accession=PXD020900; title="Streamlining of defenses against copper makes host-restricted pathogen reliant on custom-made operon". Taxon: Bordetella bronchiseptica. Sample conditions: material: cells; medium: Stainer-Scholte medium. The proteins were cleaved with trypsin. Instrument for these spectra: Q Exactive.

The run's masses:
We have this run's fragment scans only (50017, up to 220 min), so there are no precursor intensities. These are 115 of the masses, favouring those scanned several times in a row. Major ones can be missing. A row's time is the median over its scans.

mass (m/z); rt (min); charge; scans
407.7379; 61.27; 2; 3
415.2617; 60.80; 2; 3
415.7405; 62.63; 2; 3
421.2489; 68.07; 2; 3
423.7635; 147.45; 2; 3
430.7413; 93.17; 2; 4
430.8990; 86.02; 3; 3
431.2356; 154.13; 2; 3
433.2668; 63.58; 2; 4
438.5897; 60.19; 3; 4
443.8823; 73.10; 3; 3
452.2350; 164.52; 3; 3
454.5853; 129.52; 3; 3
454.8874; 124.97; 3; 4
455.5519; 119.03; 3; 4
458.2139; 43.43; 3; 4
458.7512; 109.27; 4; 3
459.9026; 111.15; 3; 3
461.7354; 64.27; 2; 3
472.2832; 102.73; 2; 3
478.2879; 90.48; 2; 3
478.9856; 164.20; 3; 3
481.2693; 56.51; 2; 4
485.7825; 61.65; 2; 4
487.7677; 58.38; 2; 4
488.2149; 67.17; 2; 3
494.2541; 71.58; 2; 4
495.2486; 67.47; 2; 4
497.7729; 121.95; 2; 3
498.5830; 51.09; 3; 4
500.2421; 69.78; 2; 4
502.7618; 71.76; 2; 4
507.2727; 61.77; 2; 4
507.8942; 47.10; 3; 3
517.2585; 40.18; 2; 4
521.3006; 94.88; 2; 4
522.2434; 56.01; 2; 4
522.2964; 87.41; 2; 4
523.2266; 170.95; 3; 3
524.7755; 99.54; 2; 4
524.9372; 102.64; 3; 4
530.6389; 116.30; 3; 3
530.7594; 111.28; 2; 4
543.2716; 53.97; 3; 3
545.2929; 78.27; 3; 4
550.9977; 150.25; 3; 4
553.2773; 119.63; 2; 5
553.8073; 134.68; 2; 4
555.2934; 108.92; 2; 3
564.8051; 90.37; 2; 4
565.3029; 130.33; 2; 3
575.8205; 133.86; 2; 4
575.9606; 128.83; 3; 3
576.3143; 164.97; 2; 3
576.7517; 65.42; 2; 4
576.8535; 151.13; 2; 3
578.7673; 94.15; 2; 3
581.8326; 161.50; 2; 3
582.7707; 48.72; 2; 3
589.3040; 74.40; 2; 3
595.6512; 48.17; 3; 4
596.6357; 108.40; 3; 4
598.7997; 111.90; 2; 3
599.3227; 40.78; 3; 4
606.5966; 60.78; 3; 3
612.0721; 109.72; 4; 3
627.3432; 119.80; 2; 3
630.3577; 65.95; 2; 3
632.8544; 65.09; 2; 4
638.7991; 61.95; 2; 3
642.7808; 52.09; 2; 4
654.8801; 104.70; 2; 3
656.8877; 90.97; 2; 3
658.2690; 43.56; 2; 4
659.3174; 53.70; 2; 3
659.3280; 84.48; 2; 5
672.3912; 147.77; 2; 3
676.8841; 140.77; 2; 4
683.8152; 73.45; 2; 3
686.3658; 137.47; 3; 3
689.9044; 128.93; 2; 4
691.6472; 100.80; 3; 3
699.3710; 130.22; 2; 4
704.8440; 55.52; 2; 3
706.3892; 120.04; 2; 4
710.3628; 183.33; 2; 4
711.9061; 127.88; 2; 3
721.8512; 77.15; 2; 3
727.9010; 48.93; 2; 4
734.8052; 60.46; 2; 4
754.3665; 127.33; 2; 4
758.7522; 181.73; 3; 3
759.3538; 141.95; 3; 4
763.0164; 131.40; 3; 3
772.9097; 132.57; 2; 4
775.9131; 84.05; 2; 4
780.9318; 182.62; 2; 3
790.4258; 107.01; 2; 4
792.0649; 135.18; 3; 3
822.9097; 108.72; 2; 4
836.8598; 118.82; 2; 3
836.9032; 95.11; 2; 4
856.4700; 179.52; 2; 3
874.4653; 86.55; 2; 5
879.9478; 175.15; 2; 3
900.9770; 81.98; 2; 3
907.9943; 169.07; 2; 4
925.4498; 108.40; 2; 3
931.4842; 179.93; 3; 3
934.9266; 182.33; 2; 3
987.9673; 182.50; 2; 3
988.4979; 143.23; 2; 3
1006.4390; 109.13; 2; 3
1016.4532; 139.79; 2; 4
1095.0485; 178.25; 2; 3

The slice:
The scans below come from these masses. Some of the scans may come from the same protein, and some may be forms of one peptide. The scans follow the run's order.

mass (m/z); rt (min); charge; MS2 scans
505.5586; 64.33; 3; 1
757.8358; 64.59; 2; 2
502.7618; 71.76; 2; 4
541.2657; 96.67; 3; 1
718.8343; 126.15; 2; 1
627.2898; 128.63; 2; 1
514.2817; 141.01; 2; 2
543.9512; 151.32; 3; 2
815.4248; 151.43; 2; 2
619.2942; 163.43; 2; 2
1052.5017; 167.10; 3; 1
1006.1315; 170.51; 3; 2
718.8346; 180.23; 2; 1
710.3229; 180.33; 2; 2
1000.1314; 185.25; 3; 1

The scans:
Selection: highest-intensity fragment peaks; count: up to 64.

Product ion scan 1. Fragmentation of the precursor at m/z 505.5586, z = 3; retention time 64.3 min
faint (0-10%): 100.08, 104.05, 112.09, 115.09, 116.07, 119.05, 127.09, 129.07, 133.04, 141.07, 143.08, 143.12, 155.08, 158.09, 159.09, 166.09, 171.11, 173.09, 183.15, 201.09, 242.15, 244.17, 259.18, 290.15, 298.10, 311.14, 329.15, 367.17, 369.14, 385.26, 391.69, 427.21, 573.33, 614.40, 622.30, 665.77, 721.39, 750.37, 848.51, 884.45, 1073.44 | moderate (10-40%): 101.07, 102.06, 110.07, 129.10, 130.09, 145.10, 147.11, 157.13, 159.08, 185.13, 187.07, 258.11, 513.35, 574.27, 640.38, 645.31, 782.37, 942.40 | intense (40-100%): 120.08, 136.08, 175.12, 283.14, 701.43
Explained peaks: 175.12 -> y1 +R, 290.15 -> y2 +D, 427.21 -> y3 +H, 574.27 -> y4 +F, 645.31 -> y5 +A, 782.37 -> y6 +H, 391.69 -> y6²⁺, 942.40 -> y7 +C[+57.0215], 1073.44 -> y8 +M, 665.77 -> y11²⁺ +GEA, 185.13 -> b2 +IA, 242.15 -> b3 +G, 158.09 -> y1-NH3, 157.13 -> a2, 258.11 -> AGE internal, 329.15 -> AGEA internal, 369.14 -> C[+57.0215]HA internal, 102.06 -> E immonium, 104.05 -> M immonium, 110.07 -> H immonium, 112.09 -> R-NH3 immonium, 120.08 -> F immonium, 133.04 -> C(cam) immonium
Best candidate: IAGEAMC[+57.0215]HAFHDR
Conf.: confident, 99%
Also possible: none
Protein: 3-beta hydroxysteroid dehydrogenase/isomerase family protein (L490_4978, A0ABR4RIZ2)

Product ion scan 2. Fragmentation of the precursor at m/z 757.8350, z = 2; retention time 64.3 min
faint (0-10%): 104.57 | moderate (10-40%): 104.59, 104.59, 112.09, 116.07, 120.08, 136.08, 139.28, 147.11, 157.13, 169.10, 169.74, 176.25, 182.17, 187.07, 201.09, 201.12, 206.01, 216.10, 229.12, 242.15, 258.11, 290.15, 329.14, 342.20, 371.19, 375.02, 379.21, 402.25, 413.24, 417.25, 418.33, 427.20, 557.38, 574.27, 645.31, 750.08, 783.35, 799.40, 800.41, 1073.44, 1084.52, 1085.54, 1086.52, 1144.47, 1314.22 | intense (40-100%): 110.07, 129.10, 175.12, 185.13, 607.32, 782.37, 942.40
Same neutral mass as scan 1, at another charge and at about the same time. The peaks in common include scan 1's y1, y2, y3, y4, y5, y6, y7 and y8.
Explained peaks: 175.12 -> y1 +R, 290.15 -> y2 +D, 427.20 -> y3 +H, 574.27 -> y4 +F, 645.31 -> y5 +A, 782.37 -> y6 +H, 942.40 -> y7 +C[+57.0215], 1073.44 -> y8 +M, 1144.47 -> y9 +A, 185.13 -> b2 +IA, 242.15 -> b3 +G, 371.19 -> b4 +E, 157.13 -> a2, 187.07 -> GE internal, 258.11 -> AGE internal, 329.14 -> AGEA internal, 110.07 -> H immonium, 112.09 -> R-NH3 immonium, 120.08 -> F immonium
Best candidate: IAGEAMC[+57.0215]HAFHDR
Conf.: confident, 99%
Also possible: none
Protein: 3-beta hydroxysteroid dehydrogenase/isomerase family protein (L490_4978, A0ABR4RIZ2)

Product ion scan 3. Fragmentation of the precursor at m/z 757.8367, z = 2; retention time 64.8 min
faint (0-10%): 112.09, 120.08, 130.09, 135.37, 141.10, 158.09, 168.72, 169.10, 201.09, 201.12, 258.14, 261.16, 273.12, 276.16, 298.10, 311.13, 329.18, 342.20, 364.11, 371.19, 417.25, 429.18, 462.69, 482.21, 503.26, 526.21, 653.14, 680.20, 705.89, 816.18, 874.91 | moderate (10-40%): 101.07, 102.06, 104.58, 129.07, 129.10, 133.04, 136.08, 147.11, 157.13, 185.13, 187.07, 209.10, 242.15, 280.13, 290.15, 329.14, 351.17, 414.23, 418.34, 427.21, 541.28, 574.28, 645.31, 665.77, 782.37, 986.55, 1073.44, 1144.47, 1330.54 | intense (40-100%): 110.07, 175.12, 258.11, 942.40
The same precursor as scan 2. Shared peaks include that scan's y2, y3, y4, y5, y6, y7, y8 and y9.
Explained peaks: 175.12 -> y1 +R, 290.15 -> y2 +D, 427.21 -> y3 +H, 574.28 -> y4 +F, 645.31 -> y5 +A, 782.37 -> y6 +H, 942.40 -> y7 +C[+57.0215], 1073.44 -> y8 +M, 1144.47 -> y9 +A, 1330.54 -> y11 +GE, 665.77 -> y11²⁺, 185.13 -> b2 +IA, 242.15 -> b3 +G, 371.19 -> b4 +E, 158.09 -> y1-NH3, 273.12 -> y2-NH3, 462.69 -> y7-H2O²⁺, 157.13 -> a2, 101.07 -> AG-CO internal, 129.07 -> AG internal, 187.07 -> GE internal, 201.09 -> EA internal, 209.10 -> HA internal, 258.11 -> AGE internal, 298.10 -> C[+57.0215]H internal, 329.14 -> AGEA internal, 102.06 -> E immonium, 110.07 -> H immonium, 112.09 -> R-NH3 immonium, 120.08 -> F immonium, 133.04 -> C(cam) immonium
Best candidate: IAGEAMC[+57.0215]HAFHDR
Conf.: confident, 99%
Also possible: none
Protein: 3-beta hydroxysteroid dehydrogenase/isomerase family protein (L490_4978, A0ABR4RIZ2)

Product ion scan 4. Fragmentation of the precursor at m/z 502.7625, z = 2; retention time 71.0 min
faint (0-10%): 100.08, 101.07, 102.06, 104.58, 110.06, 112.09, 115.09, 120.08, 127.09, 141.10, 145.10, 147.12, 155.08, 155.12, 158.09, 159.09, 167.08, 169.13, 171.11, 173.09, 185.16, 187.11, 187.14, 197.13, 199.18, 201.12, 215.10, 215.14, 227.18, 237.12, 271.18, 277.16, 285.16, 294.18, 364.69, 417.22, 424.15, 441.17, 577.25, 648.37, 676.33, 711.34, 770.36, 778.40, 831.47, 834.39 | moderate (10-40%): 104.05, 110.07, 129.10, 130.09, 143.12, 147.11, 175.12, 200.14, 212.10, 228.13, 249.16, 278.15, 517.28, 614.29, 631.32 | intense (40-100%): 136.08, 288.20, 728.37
Explained peaks: 175.12 -> y1 +R, 288.20 -> y2 +I, 517.28 -> y5 +GGD, 631.32 -> y6 +N, 728.37 -> y7 +P, 364.69 -> y7²⁺, 277.16 -> b2 +IY, 158.09 -> y1-NH3, 271.18 -> y2-NH3, 614.29 -> y6-NH3, 711.34 -> y7-NH3, 249.16 -> a2, 212.10 -> PN internal, 441.17 -> PNGGD internal, 112.09 -> R-NH3 immonium, 136.08 -> Y immonium
Best candidate: IYPNGGDIR
Conf.: confident, 99%
Also possible: none
Protein: 3-beta hydroxysteroid dehydrogenase/isomerase family protein (L490_4978, A0ABR4RIZ2)

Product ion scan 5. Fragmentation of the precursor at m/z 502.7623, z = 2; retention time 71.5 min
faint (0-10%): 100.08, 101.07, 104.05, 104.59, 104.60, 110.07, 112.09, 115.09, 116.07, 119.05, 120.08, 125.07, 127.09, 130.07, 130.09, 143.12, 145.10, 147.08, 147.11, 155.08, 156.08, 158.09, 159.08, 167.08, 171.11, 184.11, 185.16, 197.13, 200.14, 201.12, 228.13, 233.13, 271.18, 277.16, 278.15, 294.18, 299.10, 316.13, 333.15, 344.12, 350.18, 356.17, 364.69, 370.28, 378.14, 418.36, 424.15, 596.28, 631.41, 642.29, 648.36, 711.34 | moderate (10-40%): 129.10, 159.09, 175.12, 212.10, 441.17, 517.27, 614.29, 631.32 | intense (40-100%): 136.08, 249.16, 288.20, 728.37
Same precursor as scan 4. The peaks in common include scan 4's b2, y1, y2, y5, y6, y7 and y7²⁺.
Explained peaks: 175.12 -> y1 +R, 288.20 -> y2 +I, 517.27 -> y5 +GGD, 631.32 -> y6 +N, 728.37 -> y7 +P, 364.69 -> y7²⁺, 277.16 -> b2 +IY, 158.09 -> y1-NH3, 271.18 -> y2-NH3, 614.29 -> y6-NH3, 711.34 -> y7-NH3, 356.17 -> y7-NH3²⁺, 249.16 -> a2, 184.11 -> PN-CO internal, 212.10 -> PN internal, 344.12 -> NGGD internal, 441.17 -> PNGGD internal, 112.09 -> R-NH3 immonium, 136.08 -> Y immonium
Best candidate: IYPNGGDIR
Conf.: confident, 99%
Also possible: none
Protein: 3-beta hydroxysteroid dehydrogenase/isomerase family protein (L490_4978, A0ABR4RIZ2)

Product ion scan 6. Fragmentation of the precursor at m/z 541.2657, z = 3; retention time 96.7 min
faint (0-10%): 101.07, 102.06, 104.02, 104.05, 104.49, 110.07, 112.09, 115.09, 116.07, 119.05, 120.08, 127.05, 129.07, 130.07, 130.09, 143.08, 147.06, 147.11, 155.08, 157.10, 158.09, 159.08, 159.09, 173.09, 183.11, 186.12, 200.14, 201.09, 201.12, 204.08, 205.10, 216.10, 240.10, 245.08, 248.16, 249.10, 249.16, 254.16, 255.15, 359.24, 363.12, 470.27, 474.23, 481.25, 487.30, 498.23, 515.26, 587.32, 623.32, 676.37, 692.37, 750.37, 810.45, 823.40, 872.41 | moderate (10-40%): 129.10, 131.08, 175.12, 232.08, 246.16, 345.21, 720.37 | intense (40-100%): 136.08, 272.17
Explained peaks: 175.12 -> y1 +R, 272.17 -> y2 +P, 474.23 -> y4 +SD, 587.32 -> y5 +L, 750.37 -> y6 +Y, 186.12 -> b2 +GK, 515.26 -> b5 +QSN, 872.41 -> b8 +IDE, 158.09 -> y1-NH3, 254.16 -> y2-H2O, 255.15 -> y2-NH3, 498.23 -> b5-NH3, 183.11 -> LS-H2O internal, 201.12 -> LS internal, 216.10 -> QS internal, 245.08 -> DE internal, 101.07 -> Q immonium, 102.06 -> E immonium, 112.09 -> R-NH3 immonium, 136.08 -> Y immonium
Best candidate: GKQSNIDEYLSDPR
Conf.: confident, 99%
Also possible: none
Protein: 3-beta hydroxysteroid dehydrogenase/isomerase family protein (L490_4978, A0ABR4RIZ2)

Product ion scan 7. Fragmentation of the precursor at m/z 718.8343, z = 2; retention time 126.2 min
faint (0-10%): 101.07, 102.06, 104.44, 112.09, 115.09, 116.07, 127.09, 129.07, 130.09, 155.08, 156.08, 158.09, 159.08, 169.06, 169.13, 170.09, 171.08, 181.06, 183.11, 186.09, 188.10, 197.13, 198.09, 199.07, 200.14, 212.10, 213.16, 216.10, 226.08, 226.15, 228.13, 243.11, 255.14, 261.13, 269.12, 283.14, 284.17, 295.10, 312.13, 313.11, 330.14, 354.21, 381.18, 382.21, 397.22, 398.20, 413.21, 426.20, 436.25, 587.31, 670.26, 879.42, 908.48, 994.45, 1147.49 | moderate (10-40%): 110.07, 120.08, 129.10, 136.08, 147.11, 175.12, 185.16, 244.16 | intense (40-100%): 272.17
Against scan 6, the neutral mass is about 185.12 Da lighter. The peaks in common include scan 6's y1, y2 and y5. Moved by the same mass: scan 6's b5 to 330.14 (b3 here).
Explained peaks: 175.12 -> y1 +R, 272.17 -> y2 +P, 587.31 -> y5 +LSD, 879.42 -> y7 +EY, 994.45 -> y8 +D, 216.10 -> b2 +QS, 330.14 -> b3 +N, 158.09 -> y1-NH3, 255.14 -> y2-NH3, 198.09 -> b2-H2O, 199.07 -> b2-NH3, 312.13 -> b3-H2O, 313.11 -> b3-NH3, 426.20 -> b4-NH3, 670.26 -> b6-NH3, 1147.49 -> b10-H2O, 101.07 -> a1, 188.10 -> a2, 200.14 -> NI-CO internal, 228.13 -> NI internal, 102.06 -> E immonium, 112.09 -> R-NH3 immonium, 136.08 -> Y immonium
Best candidate: QSNIDEYLSDPR
Conf.: confident, 99%
Also possible: none
Protein: 3-beta hydroxysteroid dehydrogenase/isomerase family protein (L490_4978, A0ABR4RIZ2)

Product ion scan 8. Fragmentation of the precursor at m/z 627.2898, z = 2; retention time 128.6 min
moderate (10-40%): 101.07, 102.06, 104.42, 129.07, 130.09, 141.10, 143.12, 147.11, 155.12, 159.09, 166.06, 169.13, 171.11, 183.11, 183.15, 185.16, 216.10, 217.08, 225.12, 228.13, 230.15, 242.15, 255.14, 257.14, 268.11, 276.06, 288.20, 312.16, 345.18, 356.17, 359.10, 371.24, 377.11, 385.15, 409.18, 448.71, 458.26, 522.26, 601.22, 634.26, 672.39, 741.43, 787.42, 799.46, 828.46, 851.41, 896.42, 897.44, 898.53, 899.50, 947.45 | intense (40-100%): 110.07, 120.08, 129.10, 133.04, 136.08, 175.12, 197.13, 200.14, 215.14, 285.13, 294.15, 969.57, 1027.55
Explained peaks: 147.11 -> y1 +K, 294.15 -> y2 +M[+15.9949], 409.18 -> y3 +D, 522.26 -> y4 +L, 851.41 -> y7 +DTI, 129.10 -> y1-H2O, 130.09 -> y1-NH3, 230.15 -> y2-CH4SO, 345.18 -> y3-CH4SO, 458.26 -> y4-CH4SO, 672.39 -> y6-CH4SO, 787.42 -> y7-CH4SO, 947.45 -> y8-CH4SO, 225.12 -> b2-H2O, 385.15 -> b3-H2O, 601.22 -> b5-H2O, 102.06 -> a1, 215.14 -> a2, 359.10 -> C[+57.0215]DT-H2O internal, 377.11 -> C[+57.0215]DT internal, 133.04 -> C(cam) immonium
Best candidate: ELC[+57.0215]DTILDM[+15.9949]K
Conf.: confident, 99%
Also possible: none
Protein: 3-beta hydroxysteroid dehydrogenase/isomerase family protein (L490_4978, A0ABR4RIZ2)
Another precursor seems to contribute: FHAVILSDVPR, charge 2, m/z 627.35; its peaks: 175.12 -> y1, 285.13 -> b2, 356.17 -> b3, 371.24 -> y3, 799.46 -> y7, 898.53 -> y8, 969.57 -> y9

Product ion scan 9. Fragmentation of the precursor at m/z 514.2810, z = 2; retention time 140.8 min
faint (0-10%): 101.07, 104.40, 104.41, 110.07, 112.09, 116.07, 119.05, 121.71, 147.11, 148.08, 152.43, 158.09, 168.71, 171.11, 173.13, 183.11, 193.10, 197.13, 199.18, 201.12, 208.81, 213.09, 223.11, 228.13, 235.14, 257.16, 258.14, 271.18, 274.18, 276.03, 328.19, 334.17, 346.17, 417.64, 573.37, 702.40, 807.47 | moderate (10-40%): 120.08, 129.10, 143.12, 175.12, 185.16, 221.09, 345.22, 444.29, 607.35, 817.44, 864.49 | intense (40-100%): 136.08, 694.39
Explained peaks: 175.12 -> y1 +R, 345.22 -> y3 +GL, 444.29 -> y4 +V, 607.35 -> y5 +Y, 694.39 -> y6 +S, 807.47 -> y7 +L, 864.49 -> y8 +G, 221.09 -> b2 +YG, 334.17 -> b3 +L, 158.09 -> y1-NH3, 271.18 -> y2-NH3, 328.19 -> y3-NH3, 193.10 -> a2, 143.12 -> GL-CO internal, 171.11 -> GL internal, 173.13 -> LS-CO internal, 183.11 -> LS-H2O internal, 201.12 -> LS internal, 258.14 -> GLS internal, 112.09 -> R-NH3 immonium, 136.08 -> Y immonium
Best candidate: YGLSYVGLR
Conf.: confident, 99%
Also possible: none
Protein: 3-beta hydroxysteroid dehydrogenase/isomerase family protein (L490_4978, A0ABR4RIZ2)

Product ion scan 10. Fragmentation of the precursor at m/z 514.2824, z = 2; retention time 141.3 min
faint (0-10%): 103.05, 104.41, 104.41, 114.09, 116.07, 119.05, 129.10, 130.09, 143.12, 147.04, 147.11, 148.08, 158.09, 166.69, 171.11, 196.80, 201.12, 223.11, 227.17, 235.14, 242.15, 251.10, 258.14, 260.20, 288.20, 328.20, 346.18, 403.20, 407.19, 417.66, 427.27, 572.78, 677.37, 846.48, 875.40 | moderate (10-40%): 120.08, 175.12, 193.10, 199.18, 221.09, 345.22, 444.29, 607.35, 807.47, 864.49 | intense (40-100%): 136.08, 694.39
The same precursor as scan 9. Recurring here: scan 9's b2, y1, y3, y4, y5, y6, y7 and y8.
Explained peaks: 175.12 -> y1 +R, 288.20 -> y2 +L, 345.22 -> y3 +G, 444.29 -> y4 +V, 607.35 -> y5 +Y, 694.39 -> y6 +S, 807.47 -> y7 +L, 864.49 -> y8 +G, 221.09 -> b2 +YG, 158.09 -> y1-NH3, 328.20 -> y3-NH3, 427.27 -> y4-NH3, 846.48 -> y8-H2O, 403.20 -> b4-H2O, 193.10 -> a2, 143.12 -> GL-CO internal, 171.11 -> GL internal, 201.12 -> LS internal, 223.11 -> SY-CO internal, 251.10 -> SY internal, 258.14 -> GLS internal, 407.19 -> SYVG internal, 136.08 -> Y immonium
Best candidate: YGLSYVGLR
Conf.: confident, 99%
Also possible: none
Protein: 3-beta hydroxysteroid dehydrogenase/isomerase family protein (L490_4978, A0ABR4RIZ2)

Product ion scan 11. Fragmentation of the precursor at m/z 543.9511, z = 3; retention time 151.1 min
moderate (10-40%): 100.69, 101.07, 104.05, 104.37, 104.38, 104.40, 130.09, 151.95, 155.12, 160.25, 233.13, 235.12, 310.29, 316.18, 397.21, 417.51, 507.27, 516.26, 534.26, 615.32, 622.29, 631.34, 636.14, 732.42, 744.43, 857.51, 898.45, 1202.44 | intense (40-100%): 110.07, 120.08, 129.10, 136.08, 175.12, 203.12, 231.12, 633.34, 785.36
Explained peaks: 175.12 -> y1 +R, 507.27 -> y4 +NFA, 622.29 -> y5 +D, 785.36 -> y6 +Y, 898.45 -> y7 +I, 235.12 -> b2 +HP, 534.26 -> b5 +VAE, 633.34 -> b6 +V, 732.42 -> b7 +V, 316.18 -> b3-H2O, 516.26 -> b5-H2O, 615.32 -> b6-H2O, 397.21 -> PVAE internal, 110.07 -> H immonium, 120.08 -> F immonium, 136.08 -> Y immonium
Best candidate: HPVAEVVIYDNFAR
Conf.: confident, 99%
Also possible: none
Protein: 3-beta hydroxysteroid dehydrogenase/isomerase family protein (L490_4978, A0ABR4RIZ2)

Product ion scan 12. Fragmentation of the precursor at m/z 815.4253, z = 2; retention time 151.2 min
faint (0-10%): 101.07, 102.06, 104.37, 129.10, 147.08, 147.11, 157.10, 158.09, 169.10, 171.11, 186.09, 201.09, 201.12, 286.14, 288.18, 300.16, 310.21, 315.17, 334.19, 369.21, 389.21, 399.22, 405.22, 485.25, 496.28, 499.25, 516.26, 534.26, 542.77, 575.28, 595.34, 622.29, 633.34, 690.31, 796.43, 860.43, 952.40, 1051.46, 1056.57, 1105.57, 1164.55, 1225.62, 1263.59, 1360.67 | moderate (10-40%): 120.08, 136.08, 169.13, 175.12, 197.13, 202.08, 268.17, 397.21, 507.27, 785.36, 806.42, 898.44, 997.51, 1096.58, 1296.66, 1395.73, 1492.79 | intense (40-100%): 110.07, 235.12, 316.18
The same neutral mass as scan 11, in a different charge state and at about the same time. The peaks in common include scan 11's b2, b6, y1, y4, y5, y6 and y7.
Explained peaks: 175.12 -> y1 +R, 507.27 -> y4 +NFA, 622.29 -> y5 +D, 785.36 -> y6 +Y, 898.44 -> y7 +I, 997.51 -> y8 +V, 1096.58 -> y9 +V, 1225.62 -> y10 +E, 1296.66 -> y11 +A, 1395.73 -> y12 +V, 1492.79 -> y13 +P, 235.12 -> b2 +HP, 334.19 -> b3 +V, 405.22 -> b4 +A, 633.34 -> b6 +EV, 158.09 -> y1-NH3, 316.18 -> b3-H2O, 516.26 -> b5-H2O, 1105.57 -> b10-H2O, 806.42 -> prec-H2O²⁺, 169.13 -> PV-CO internal, 171.11 -> VA internal, 197.13 -> PV internal, 201.09 -> AE internal, 268.17 -> PVA internal, 300.16 -> VAE internal, 397.21 -> PVAE internal, 399.22 -> VAEV internal, 496.28 -> PVAEV internal, 595.34 -> PVAEVV internal, 102.06 -> E immonium, 110.07 -> H immonium, 120.08 -> F immonium, 136.08 -> Y immonium
Best candidate: HPVAEVVIYDNFAR
Conf.: confident, 99%
Also possible: none
Protein: 3-beta hydroxysteroid dehydrogenase/isomerase family protein (L490_4978, A0ABR4RIZ2)

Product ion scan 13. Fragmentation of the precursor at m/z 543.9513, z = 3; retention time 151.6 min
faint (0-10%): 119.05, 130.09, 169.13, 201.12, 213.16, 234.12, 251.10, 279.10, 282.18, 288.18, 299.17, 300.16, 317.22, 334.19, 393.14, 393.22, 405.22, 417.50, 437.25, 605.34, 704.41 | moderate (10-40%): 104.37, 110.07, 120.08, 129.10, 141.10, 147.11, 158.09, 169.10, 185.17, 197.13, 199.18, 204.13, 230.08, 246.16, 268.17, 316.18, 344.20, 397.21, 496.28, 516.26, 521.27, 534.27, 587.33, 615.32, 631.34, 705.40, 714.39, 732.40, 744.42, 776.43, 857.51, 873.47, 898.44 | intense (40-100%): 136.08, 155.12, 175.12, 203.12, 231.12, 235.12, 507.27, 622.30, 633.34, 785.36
Same precursor as scan 11. Recurring here: that scan's b5, b6, b7, y1, y4, y5, y6 and y7.
Explained peaks: 175.12 -> y1 +R, 246.16 -> y2 +A, 393.22 -> y3 +F, 507.27 -> y4 +N, 622.30 -> y5 +D, 785.36 -> y6 +Y, 898.44 -> y7 +I, 235.12 -> b2 +HP, 334.19 -> b3 +V, 405.22 -> b4 +A, 534.27 -> b5 +E, 633.34 -> b6 +V, 732.40 -> b7 +V, 158.09 -> y1-NH3, 316.18 -> b3-H2O, 516.26 -> b5-H2O, 615.32 -> b6-H2O, 714.39 -> b7-H2O, 605.34 -> a6, 704.41 -> a7, 169.13 -> PV-CO internal, 185.17 -> VI-CO internal, 197.13 -> PV internal, 213.16 -> VI internal, 230.08 -> DN internal, 251.10 -> YD-CO internal, 268.17 -> PVA internal, 279.10 -> YD internal, 300.16 -> VAE internal, 393.14 -> YDN internal, 397.21 -> PVAE internal, 496.28 -> PVAEV internal, 110.07 -> H immonium, 120.08 -> F immonium, 136.08 -> Y immonium
Best candidate: HPVAEVVIYDNFAR
Conf.: confident, 99%
Also possible: none
Protein: 3-beta hydroxysteroid dehydrogenase/isomerase family protein (L490_4978, A0ABR4RIZ2)

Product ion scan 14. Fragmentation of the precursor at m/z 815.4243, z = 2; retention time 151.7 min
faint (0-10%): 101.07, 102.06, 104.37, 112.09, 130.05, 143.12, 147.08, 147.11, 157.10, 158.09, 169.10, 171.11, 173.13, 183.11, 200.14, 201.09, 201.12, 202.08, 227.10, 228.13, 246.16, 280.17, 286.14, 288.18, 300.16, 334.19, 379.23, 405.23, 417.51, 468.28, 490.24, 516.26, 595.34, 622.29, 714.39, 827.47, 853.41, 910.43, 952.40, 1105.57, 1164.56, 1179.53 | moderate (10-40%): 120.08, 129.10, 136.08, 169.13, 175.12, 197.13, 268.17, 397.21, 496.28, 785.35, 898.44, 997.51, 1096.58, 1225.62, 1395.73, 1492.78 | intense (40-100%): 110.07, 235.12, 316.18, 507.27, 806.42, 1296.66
The same neutral mass as scan 13, at another charge and at about the same time. Shared peaks include that scan's b3, b4, y1, y2, y4, y5, y6 and y7.
Explained peaks: 175.12 -> y1 +R, 246.16 -> y2 +A, 507.27 -> y4 +NF, 622.29 -> y5 +D, 785.35 -> y6 +Y, 898.44 -> y7 +I, 997.51 -> y8 +V, 1096.58 -> y9 +V, 1225.62 -> y10 +E, 1296.66 -> y11 +A, 1395.73 -> y12 +V, 1492.78 -> y13 +P, 235.12 -> b2 +HP, 334.19 -> b3 +V, 405.23 -> b4 +A, 158.09 -> y1-NH3, 490.24 -> y4-NH3, 316.18 -> b3-H2O, 516.26 -> b5-H2O, 714.39 -> b7-H2O, 827.47 -> b8-H2O, 1105.57 -> b10-H2O, 806.42 -> prec-H2O²⁺, 143.12 -> VA-CO internal, 169.13 -> PV-CO internal, 171.11 -> VA internal, 197.13 -> PV internal, 201.09 -> AE internal, 268.17 -> PVA internal, 300.16 -> VAE internal, 397.21 -> PVAE internal, 496.28 -> PVAEV internal, 595.34 -> PVAEVV internal, 102.06 -> E immonium, 110.07 -> H immonium, 112.09 -> R-NH3 immonium, 120.08 -> F immonium, 136.08 -> Y immonium
Best candidate: HPVAEVVIYDNFAR
Conf.: confident, 99%
Also possible: none
Protein: 3-beta hydroxysteroid dehydrogenase/isomerase family protein (L490_4978, A0ABR4RIZ2)

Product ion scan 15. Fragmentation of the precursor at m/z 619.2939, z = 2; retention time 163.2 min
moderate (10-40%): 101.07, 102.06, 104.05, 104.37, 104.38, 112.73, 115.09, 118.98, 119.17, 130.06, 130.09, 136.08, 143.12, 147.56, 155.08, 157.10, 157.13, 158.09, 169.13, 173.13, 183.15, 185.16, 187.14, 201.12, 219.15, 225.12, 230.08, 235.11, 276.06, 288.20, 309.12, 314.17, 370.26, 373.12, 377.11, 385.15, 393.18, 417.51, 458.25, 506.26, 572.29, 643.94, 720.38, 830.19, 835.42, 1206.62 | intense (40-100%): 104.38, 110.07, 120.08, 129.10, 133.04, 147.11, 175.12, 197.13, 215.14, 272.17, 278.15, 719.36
Relative to scan 8, this peptide measures about 15.99 Da lighter. The peaks in common include that scan's y1. Moved by the same mass: that scan's y2 to 278.15, y3 to 393.18, y4 to 506.26, y7 to 835.42.
Explained peaks: 147.11 -> y1 +K, 278.15 -> y2 +M, 393.18 -> y3 +D, 506.26 -> y4 +L, 720.38 -> y6 +TI, 835.42 -> y7 +D, 129.10 -> y1-H2O, 130.09 -> y1-NH3, 225.12 -> b2-H2O, 385.15 -> b3-H2O, 102.06 -> a1, 215.14 -> a2, 377.11 -> C[+57.0215]DT internal, 104.05 -> M immonium, 133.04 -> C(cam) immonium
Best candidate: ELC[+57.0215]DTILDMK
Conf.: confident, 99%
Also possible: none
Protein: 3-beta hydroxysteroid dehydrogenase/isomerase family protein (L490_4978, A0ABR4RIZ2)

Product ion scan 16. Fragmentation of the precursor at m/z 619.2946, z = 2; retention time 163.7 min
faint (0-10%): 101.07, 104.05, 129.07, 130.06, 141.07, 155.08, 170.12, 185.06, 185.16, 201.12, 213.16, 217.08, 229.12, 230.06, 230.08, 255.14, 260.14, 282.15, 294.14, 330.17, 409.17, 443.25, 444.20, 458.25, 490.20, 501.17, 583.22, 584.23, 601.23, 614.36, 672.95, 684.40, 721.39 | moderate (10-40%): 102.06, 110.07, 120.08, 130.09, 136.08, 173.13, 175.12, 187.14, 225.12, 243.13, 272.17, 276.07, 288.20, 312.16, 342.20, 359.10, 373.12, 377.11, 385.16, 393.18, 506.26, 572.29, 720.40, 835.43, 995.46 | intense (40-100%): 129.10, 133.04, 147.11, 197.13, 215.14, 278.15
Same precursor as scan 15. The peaks in common include that scan's y1, y2, y3, y4, y6 and y7.
Explained peaks: 147.11 -> y1 +K, 278.15 -> y2 +M, 393.18 -> y3 +D, 506.26 -> y4 +L, 720.40 -> y6 +TI, 835.43 -> y7 +D, 995.46 -> y8 +C[+57.0215], 243.13 -> b2 +EL, 129.10 -> y1-H2O, 130.09 -> y1-NH3, 260.14 -> y2-H2O, 225.12 -> b2-H2O, 385.16 -> b3-H2O, 601.23 -> b5-H2O, 102.06 -> a1, 215.14 -> a2, 201.12 -> LD-CO internal, 217.08 -> DT internal, 229.12 -> LD internal, 276.07 -> C[+57.0215]D internal, 312.16 -> DTI-H2O internal, 330.17 -> DTI internal, 342.20 -> ILD internal, 359.10 -> C[+57.0215]DT-H2O internal, 377.11 -> C[+57.0215]DT internal, 443.25 -> DTIL internal, 490.20 -> LC[+57.0215]DT internal, 104.05 -> M immonium, 133.04 -> C(cam) immonium
Best candidate: ELC[+57.0215]DTILDMK
Conf.: confident, 99%
Also possible: none
Protein: 3-beta hydroxysteroid dehydrogenase/isomerase family protein (L490_4978, A0ABR4RIZ2)

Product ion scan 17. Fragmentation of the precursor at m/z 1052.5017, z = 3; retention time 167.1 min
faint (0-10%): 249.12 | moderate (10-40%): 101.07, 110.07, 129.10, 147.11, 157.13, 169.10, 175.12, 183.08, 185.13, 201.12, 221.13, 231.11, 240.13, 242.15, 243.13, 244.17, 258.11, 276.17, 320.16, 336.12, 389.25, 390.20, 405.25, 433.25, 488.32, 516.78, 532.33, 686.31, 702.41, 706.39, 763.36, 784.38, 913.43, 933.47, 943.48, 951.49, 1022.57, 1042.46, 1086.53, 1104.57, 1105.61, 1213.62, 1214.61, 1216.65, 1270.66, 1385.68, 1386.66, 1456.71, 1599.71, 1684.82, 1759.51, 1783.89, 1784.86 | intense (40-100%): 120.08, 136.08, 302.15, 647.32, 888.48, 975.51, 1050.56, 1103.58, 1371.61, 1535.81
Explained peaks: 175.12 -> y1 +R, 647.32 -> y5, 784.38 -> y6 +H, 913.43 -> y7 +E, 1042.46 -> y8 +E, 1371.61 -> y11 +PMT, 686.31 -> y11²⁺, 1599.71 -> y13 +EV, 532.33 -> b4, 706.39 -> b6 +SS, 951.49 -> b9 +SAS, 1050.56 -> b10 +V, 1213.62 -> b11 +Y, 1385.68 -> b13 +GD, 1456.71 -> b14 +A, 1684.82 -> b16 +VE, 1783.89 -> b17 +V, 933.47 -> b9-H2O, 516.78 -> b10-H2O²⁺, 320.16 -> VYG internal, 336.12 -> YGD internal, 110.07 -> H immonium, 120.08 -> F immonium, 136.08 -> Y immonium, 1214.61 -> b11 iso1
Best candidate: RLVYSSSASVYGDAVEVPMTEEHPFNNR selected as M+1
Conf.: confident, 99%
Also possible: none
Protein: 3-beta hydroxysteroid dehydrogenase/isomerase family protein (L490_4978, A0ABR4RIZ2)

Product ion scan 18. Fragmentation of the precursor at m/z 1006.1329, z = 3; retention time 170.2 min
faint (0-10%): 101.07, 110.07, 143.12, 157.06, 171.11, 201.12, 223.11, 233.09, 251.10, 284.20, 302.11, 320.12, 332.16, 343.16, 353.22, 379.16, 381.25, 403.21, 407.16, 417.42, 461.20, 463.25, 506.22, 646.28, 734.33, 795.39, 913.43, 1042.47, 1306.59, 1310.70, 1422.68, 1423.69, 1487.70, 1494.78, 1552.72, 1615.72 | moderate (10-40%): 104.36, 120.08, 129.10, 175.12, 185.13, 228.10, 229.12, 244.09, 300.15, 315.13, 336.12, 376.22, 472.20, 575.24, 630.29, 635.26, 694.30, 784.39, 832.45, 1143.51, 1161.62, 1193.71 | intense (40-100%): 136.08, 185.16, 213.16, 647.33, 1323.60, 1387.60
Explained peaks: 175.12 -> y1 +R, 403.21 -> y3 +NN, 647.33 -> y5 +PF, 784.39 -> y6 +H, 913.43 -> y7 +E, 1042.47 -> y8 +E, 1143.51 -> y9 +T, 1387.60 -> y11 +PM[+15.9949], 694.30 -> y11²⁺, 1615.72 -> y13 +EV, 213.16 -> b2 +LV, 376.22 -> b3 +Y, 463.25 -> b4 +S, 795.39 -> b8, 1306.59 -> b24²⁺, 630.29 -> y5-NH3, 1323.60 -> y11-CH4SO, 1422.68 -> y12-CH4SO, 185.16 -> a2, 143.12 -> AV-CO internal, 171.11 -> AV internal, 201.12 -> VE-CO internal, 223.11 -> YS-CO internal, 229.12 -> VE internal, 233.09 -> YS-H2O internal, 244.09 -> GDA internal, 251.10 -> YS internal, 300.15 -> AVE internal, 336.12 -> YGD internal, 343.16 -> GDAV internal, 407.16 -> YGDA internal, 110.07 -> H immonium, 120.08 -> F immonium, 136.08 -> Y immonium, 1423.69 -> y12-CH4SO iso1
Best candidate: LVYSSSASVYGDAVEVPM[+15.9949]TEEHPFNNR selected as M+2
Conf.: confident, 99%
Also possible: none
Protein: 3-beta hydroxysteroid dehydrogenase/isomerase family protein (L490_4978, A0ABR4RIZ2)

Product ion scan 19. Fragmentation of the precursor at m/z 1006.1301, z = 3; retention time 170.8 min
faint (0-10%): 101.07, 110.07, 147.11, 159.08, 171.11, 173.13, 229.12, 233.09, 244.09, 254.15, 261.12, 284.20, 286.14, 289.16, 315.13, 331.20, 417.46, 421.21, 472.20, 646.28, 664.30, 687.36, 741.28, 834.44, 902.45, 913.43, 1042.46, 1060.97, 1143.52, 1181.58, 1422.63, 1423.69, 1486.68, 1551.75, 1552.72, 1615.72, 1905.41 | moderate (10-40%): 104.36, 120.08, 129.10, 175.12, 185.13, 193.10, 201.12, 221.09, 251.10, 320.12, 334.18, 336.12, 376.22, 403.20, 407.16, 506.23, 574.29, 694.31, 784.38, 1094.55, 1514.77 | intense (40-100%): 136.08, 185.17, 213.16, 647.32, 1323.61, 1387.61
Explained peaks: 175.12 -> y1 +R, 289.16 -> y2 +N, 403.20 -> y3 +N, 647.32 -> y5 +PF, 784.38 -> y6 +H, 913.43 -> y7 +E, 1042.46 -> y8 +E, 1143.52 -> y9 +T, 1387.61 -> y11 +PM[+15.9949], 694.31 -> y11²⁺, 1486.68 -> y12 +V, 1615.72 -> y13 +E, 1060.97 -> y18²⁺, 213.16 -> b2 +LV, 376.22 -> b3 +Y, 1323.61 -> y11-CH4SO, 185.17 -> a2, 159.08 -> SA internal, 171.11 -> AV internal, 193.10 -> YG-CO internal, 201.12 -> VE-CO internal, 221.09 -> YG internal, 229.12 -> VE internal, 233.09 -> YS-H2O internal, 244.09 -> GDA internal, 251.10 -> YS internal, 286.14 -> DAV internal, 336.12 -> YGD internal, 407.16 -> YGDA internal, 421.21 -> ASVY internal, 110.07 -> H immonium, 120.08 -> F immonium, 136.08 -> Y immonium
Best candidate: LVYSSSASVYGDAVEVPM[+15.9949]TEEHPFNNR selected as M+2
Conf.: confident, 99%
Also possible: none
Protein: 3-beta hydroxysteroid dehydrogenase/isomerase family protein (L490_4978, A0ABR4RIZ2)

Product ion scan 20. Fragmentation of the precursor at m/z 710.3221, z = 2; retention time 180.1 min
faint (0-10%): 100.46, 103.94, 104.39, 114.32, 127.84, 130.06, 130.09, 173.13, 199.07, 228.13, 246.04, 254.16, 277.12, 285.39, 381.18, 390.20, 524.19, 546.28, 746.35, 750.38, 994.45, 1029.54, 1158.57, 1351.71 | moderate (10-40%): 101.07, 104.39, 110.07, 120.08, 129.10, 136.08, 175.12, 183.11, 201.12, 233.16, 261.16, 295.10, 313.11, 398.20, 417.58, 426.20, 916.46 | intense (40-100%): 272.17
Relative to scan 7, this peptide measures about 17.02 Da lighter. Shared peaks include scan 7's y1, y2 and y8. Moved by the same mass: scan 7's b2 to 199.07, b3 to 313.11.
Explained peaks: 175.12 -> y1 +R, 272.17 -> y2 +P, 750.38 -> y6, 994.45 -> y8 +DE, 199.07 -> b2 +[-17.0265]-QS, 313.11 -> b3 +N, 426.20 -> b4 +I, 254.16 -> y2-H2O, 295.10 -> b3-H2O, 398.20 -> a4, 173.13 -> LS-CO internal, 183.11 -> LS-H2O internal, 201.12 -> LS internal, 228.13 -> NI internal, 101.07 -> Q immonium, 136.08 -> Y immonium
Best candidate: [-17.0265]-QSNIDEYLSDPR
Conf.: confident, 99%
Also possible: none
Protein: 3-beta hydroxysteroid dehydrogenase/isomerase family protein (L490_4978, A0ABR4RIZ2)

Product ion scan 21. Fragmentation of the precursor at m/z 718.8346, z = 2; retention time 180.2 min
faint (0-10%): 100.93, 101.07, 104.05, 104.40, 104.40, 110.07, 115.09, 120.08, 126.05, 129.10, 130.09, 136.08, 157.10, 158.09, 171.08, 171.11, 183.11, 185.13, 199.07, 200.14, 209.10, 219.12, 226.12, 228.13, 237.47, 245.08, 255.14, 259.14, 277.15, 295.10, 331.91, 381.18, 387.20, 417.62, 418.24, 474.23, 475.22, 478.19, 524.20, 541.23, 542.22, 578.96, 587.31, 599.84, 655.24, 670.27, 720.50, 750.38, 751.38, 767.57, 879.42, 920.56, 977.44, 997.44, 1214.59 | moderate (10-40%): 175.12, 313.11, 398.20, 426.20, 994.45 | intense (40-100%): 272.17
The same precursor as scan 7, but 54 min later. Recurring here: that scan's y1, y2, y5, y7 and y8.
Explained peaks: 175.12 -> y1 +R, 272.17 -> y2 +P, 387.20 -> y3 +D, 474.23 -> y4 +S, 587.31 -> y5 +L, 750.38 -> y6 +Y, 879.42 -> y7 +E, 994.45 -> y8 +D, 158.09 -> y1-NH3, 255.14 -> y2-NH3, 199.07 -> b2-NH3, 313.11 -> b3-NH3, 426.20 -> b4-NH3, 541.23 -> b5-NH3, 670.27 -> b6-NH3, 101.07 -> a1, 200.14 -> NI-CO internal, 228.13 -> NI internal, 245.08 -> DE internal, 277.15 -> YL internal, 136.08 -> Y immonium
Best candidate: QSNIDEYLSDPR
Conf.: confident, 99%
Also possible: none
Protein: 3-beta hydroxysteroid dehydrogenase/isomerase family protein (L490_4978, A0ABR4RIZ2)

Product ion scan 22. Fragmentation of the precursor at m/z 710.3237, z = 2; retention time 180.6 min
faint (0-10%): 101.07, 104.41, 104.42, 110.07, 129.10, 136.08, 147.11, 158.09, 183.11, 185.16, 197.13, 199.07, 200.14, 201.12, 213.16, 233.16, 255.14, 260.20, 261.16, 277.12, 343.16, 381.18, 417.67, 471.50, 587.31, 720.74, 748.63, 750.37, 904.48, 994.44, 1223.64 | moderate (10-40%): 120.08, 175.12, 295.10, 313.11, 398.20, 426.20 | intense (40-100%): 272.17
The same precursor as scan 20. Shared peaks include scan 20's b2, b3, b4, y1, y2, y6 and y8.
Explained peaks: 175.12 -> y1 +R, 272.17 -> y2 +P, 587.31 -> y5 +LSD, 750.37 -> y6 +Y, 994.44 -> y8 +DE, 199.07 -> b2 +[-17.0265]-QS, 313.11 -> b3 +N, 426.20 -> b4 +I, 158.09 -> y1-NH3, 255.14 -> y2-NH3, 295.10 -> b3-H2O, 398.20 -> a4, 183.11 -> LS-H2O internal, 201.12 -> LS internal, 343.16 -> NID internal, 101.07 -> Q immonium, 136.08 -> Y immonium
Best candidate: [-17.0265]-QSNIDEYLSDPR
Conf.: confident, 99%
Also possible: none
Protein: 3-beta hydroxysteroid dehydrogenase/isomerase family protein (L490_4978, A0ABR4RIZ2)

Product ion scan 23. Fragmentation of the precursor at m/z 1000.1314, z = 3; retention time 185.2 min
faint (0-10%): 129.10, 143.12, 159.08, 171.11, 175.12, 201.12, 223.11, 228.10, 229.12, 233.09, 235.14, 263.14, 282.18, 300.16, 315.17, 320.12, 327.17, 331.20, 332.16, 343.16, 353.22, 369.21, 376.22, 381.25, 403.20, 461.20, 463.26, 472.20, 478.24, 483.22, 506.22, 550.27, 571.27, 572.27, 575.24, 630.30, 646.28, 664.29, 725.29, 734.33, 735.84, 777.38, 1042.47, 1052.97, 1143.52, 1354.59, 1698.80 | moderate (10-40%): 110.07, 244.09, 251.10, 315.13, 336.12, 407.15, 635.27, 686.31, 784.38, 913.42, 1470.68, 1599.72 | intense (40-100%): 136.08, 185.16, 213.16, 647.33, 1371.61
Explained peaks: 175.12 -> y1 +R, 403.20 -> y3 +NN, 550.27 -> y4 +F, 647.33 -> y5 +P, 784.38 -> y6 +H, 913.42 -> y7 +E, 1042.47 -> y8 +E, 1143.52 -> y9 +T, 572.27 -> y9²⁺, 1371.61 -> y11 +PM, 686.31 -> y11²⁺, 1470.68 -> y12 +V, 735.84 -> y12²⁺, 1599.72 -> y13 +E, 1698.80 -> y14 +V, 1052.97 -> y18²⁺, 213.16 -> b2 +LV, 376.22 -> b3 +Y, 463.26 -> b4 +S, 630.30 -> y5-NH3, 1354.59 -> y11-NH3, 777.38 -> b8-H2O, 185.16 -> a2, 143.12 -> AV-CO internal, 159.08 -> SA internal, 171.11 -> AV internal, 201.12 -> VE-CO internal, 223.11 -> YS-CO internal, 229.12 -> VE internal, 233.09 -> YS-H2O internal, 235.14 -> VY-CO internal, 244.09 -> GDA internal, 251.10 -> YS internal, 263.14 -> VY internal, 300.16 -> AVE internal, 336.12 -> YGD internal, 343.16 -> GDAV internal, 407.15 -> YGDA internal, 725.29 -> PMTEEH internal, 110.07 -> H immonium, 136.08 -> Y immonium
Best candidate: LVYSSSASVYGDAVEVPMTEEHPFNNR
Conf.: confident, 99%
Also possible: none
Protein: 3-beta hydroxysteroid dehydrogenase/isomerase family protein (L490_4978, A0ABR4RIZ2)

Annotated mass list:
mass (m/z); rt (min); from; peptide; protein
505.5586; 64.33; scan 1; IAGEAMC[+57.0215]HAFHDR; 3-beta hydroxysteroid dehydrogenase/isomerase family protein (A0ABR4RIZ2)
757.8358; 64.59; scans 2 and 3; IAGEAMC[+57.0215]HAFHDR; 3-beta hydroxysteroid dehydrogenase/isomerase family protein (A0ABR4RIZ2)
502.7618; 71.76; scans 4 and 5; IYPNGGDIR; 3-beta hydroxysteroid dehydrogenase/isomerase family protein (A0ABR4RIZ2)
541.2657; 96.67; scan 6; GKQSNIDEYLSDPR; 3-beta hydroxysteroid dehydrogenase/isomerase family protein (A0ABR4RIZ2)
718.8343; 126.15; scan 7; QSNIDEYLSDPR; 3-beta hydroxysteroid dehydrogenase/isomerase family protein (A0ABR4RIZ2)
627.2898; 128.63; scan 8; ELC[+57.0215]DTILDM[+15.9949]K; 3-beta hydroxysteroid dehydrogenase/isomerase family protein (A0ABR4RIZ2)
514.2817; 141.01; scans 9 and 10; YGLSYVGLR; 3-beta hydroxysteroid dehydrogenase/isomerase family protein (A0ABR4RIZ2)
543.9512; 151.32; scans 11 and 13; HPVAEVVIYDNFAR; 3-beta hydroxysteroid dehydrogenase/isomerase family protein (A0ABR4RIZ2)
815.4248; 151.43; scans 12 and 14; HPVAEVVIYDNFAR; 3-beta hydroxysteroid dehydrogenase/isomerase family protein (A0ABR4RIZ2)
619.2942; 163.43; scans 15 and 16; ELC[+57.0215]DTILDMK; 3-beta hydroxysteroid dehydrogenase/isomerase family protein (A0ABR4RIZ2)
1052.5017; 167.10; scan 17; RLVYSSSASVYGDAVEVPMTEEHPFNNR selected as M+1; 3-beta hydroxysteroid dehydrogenase/isomerase family protein (A0ABR4RIZ2)
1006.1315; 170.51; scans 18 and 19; LVYSSSASVYGDAVEVPM[+15.9949]TEEHPFNNR selected as M+2; 3-beta hydroxysteroid dehydrogenase/isomerase family protein (A0ABR4RIZ2)
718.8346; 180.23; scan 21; QSNIDEYLSDPR; 3-beta hydroxysteroid dehydrogenase/isomerase family protein (A0ABR4RIZ2)
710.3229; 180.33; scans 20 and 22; [-17.0265]-QSNIDEYLSDPR; 3-beta hydroxysteroid dehydrogenase/isomerase family protein (A0ABR4RIZ2)
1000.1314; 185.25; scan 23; LVYSSSASVYGDAVEVPMTEEHPFNNR; 3-beta hydroxysteroid dehydrogenase/isomerase family protein (A0ABR4RIZ2)

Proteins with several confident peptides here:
- Scans 1, 2, 3, 4, 5, 6, 7, 8, 9, 10, 11, 12, 13, 14, 15, 16, 17, 18, 19, 20, 21, 22 and 23: 9 peptides of 3-beta hydroxysteroid dehydrogenase/isomerase family protein (L490_4978, A0ABR4RIZ2). These scans cover residues 28-55, 58-66, 121-148, 156-177 and 256-265 of its 325 residues.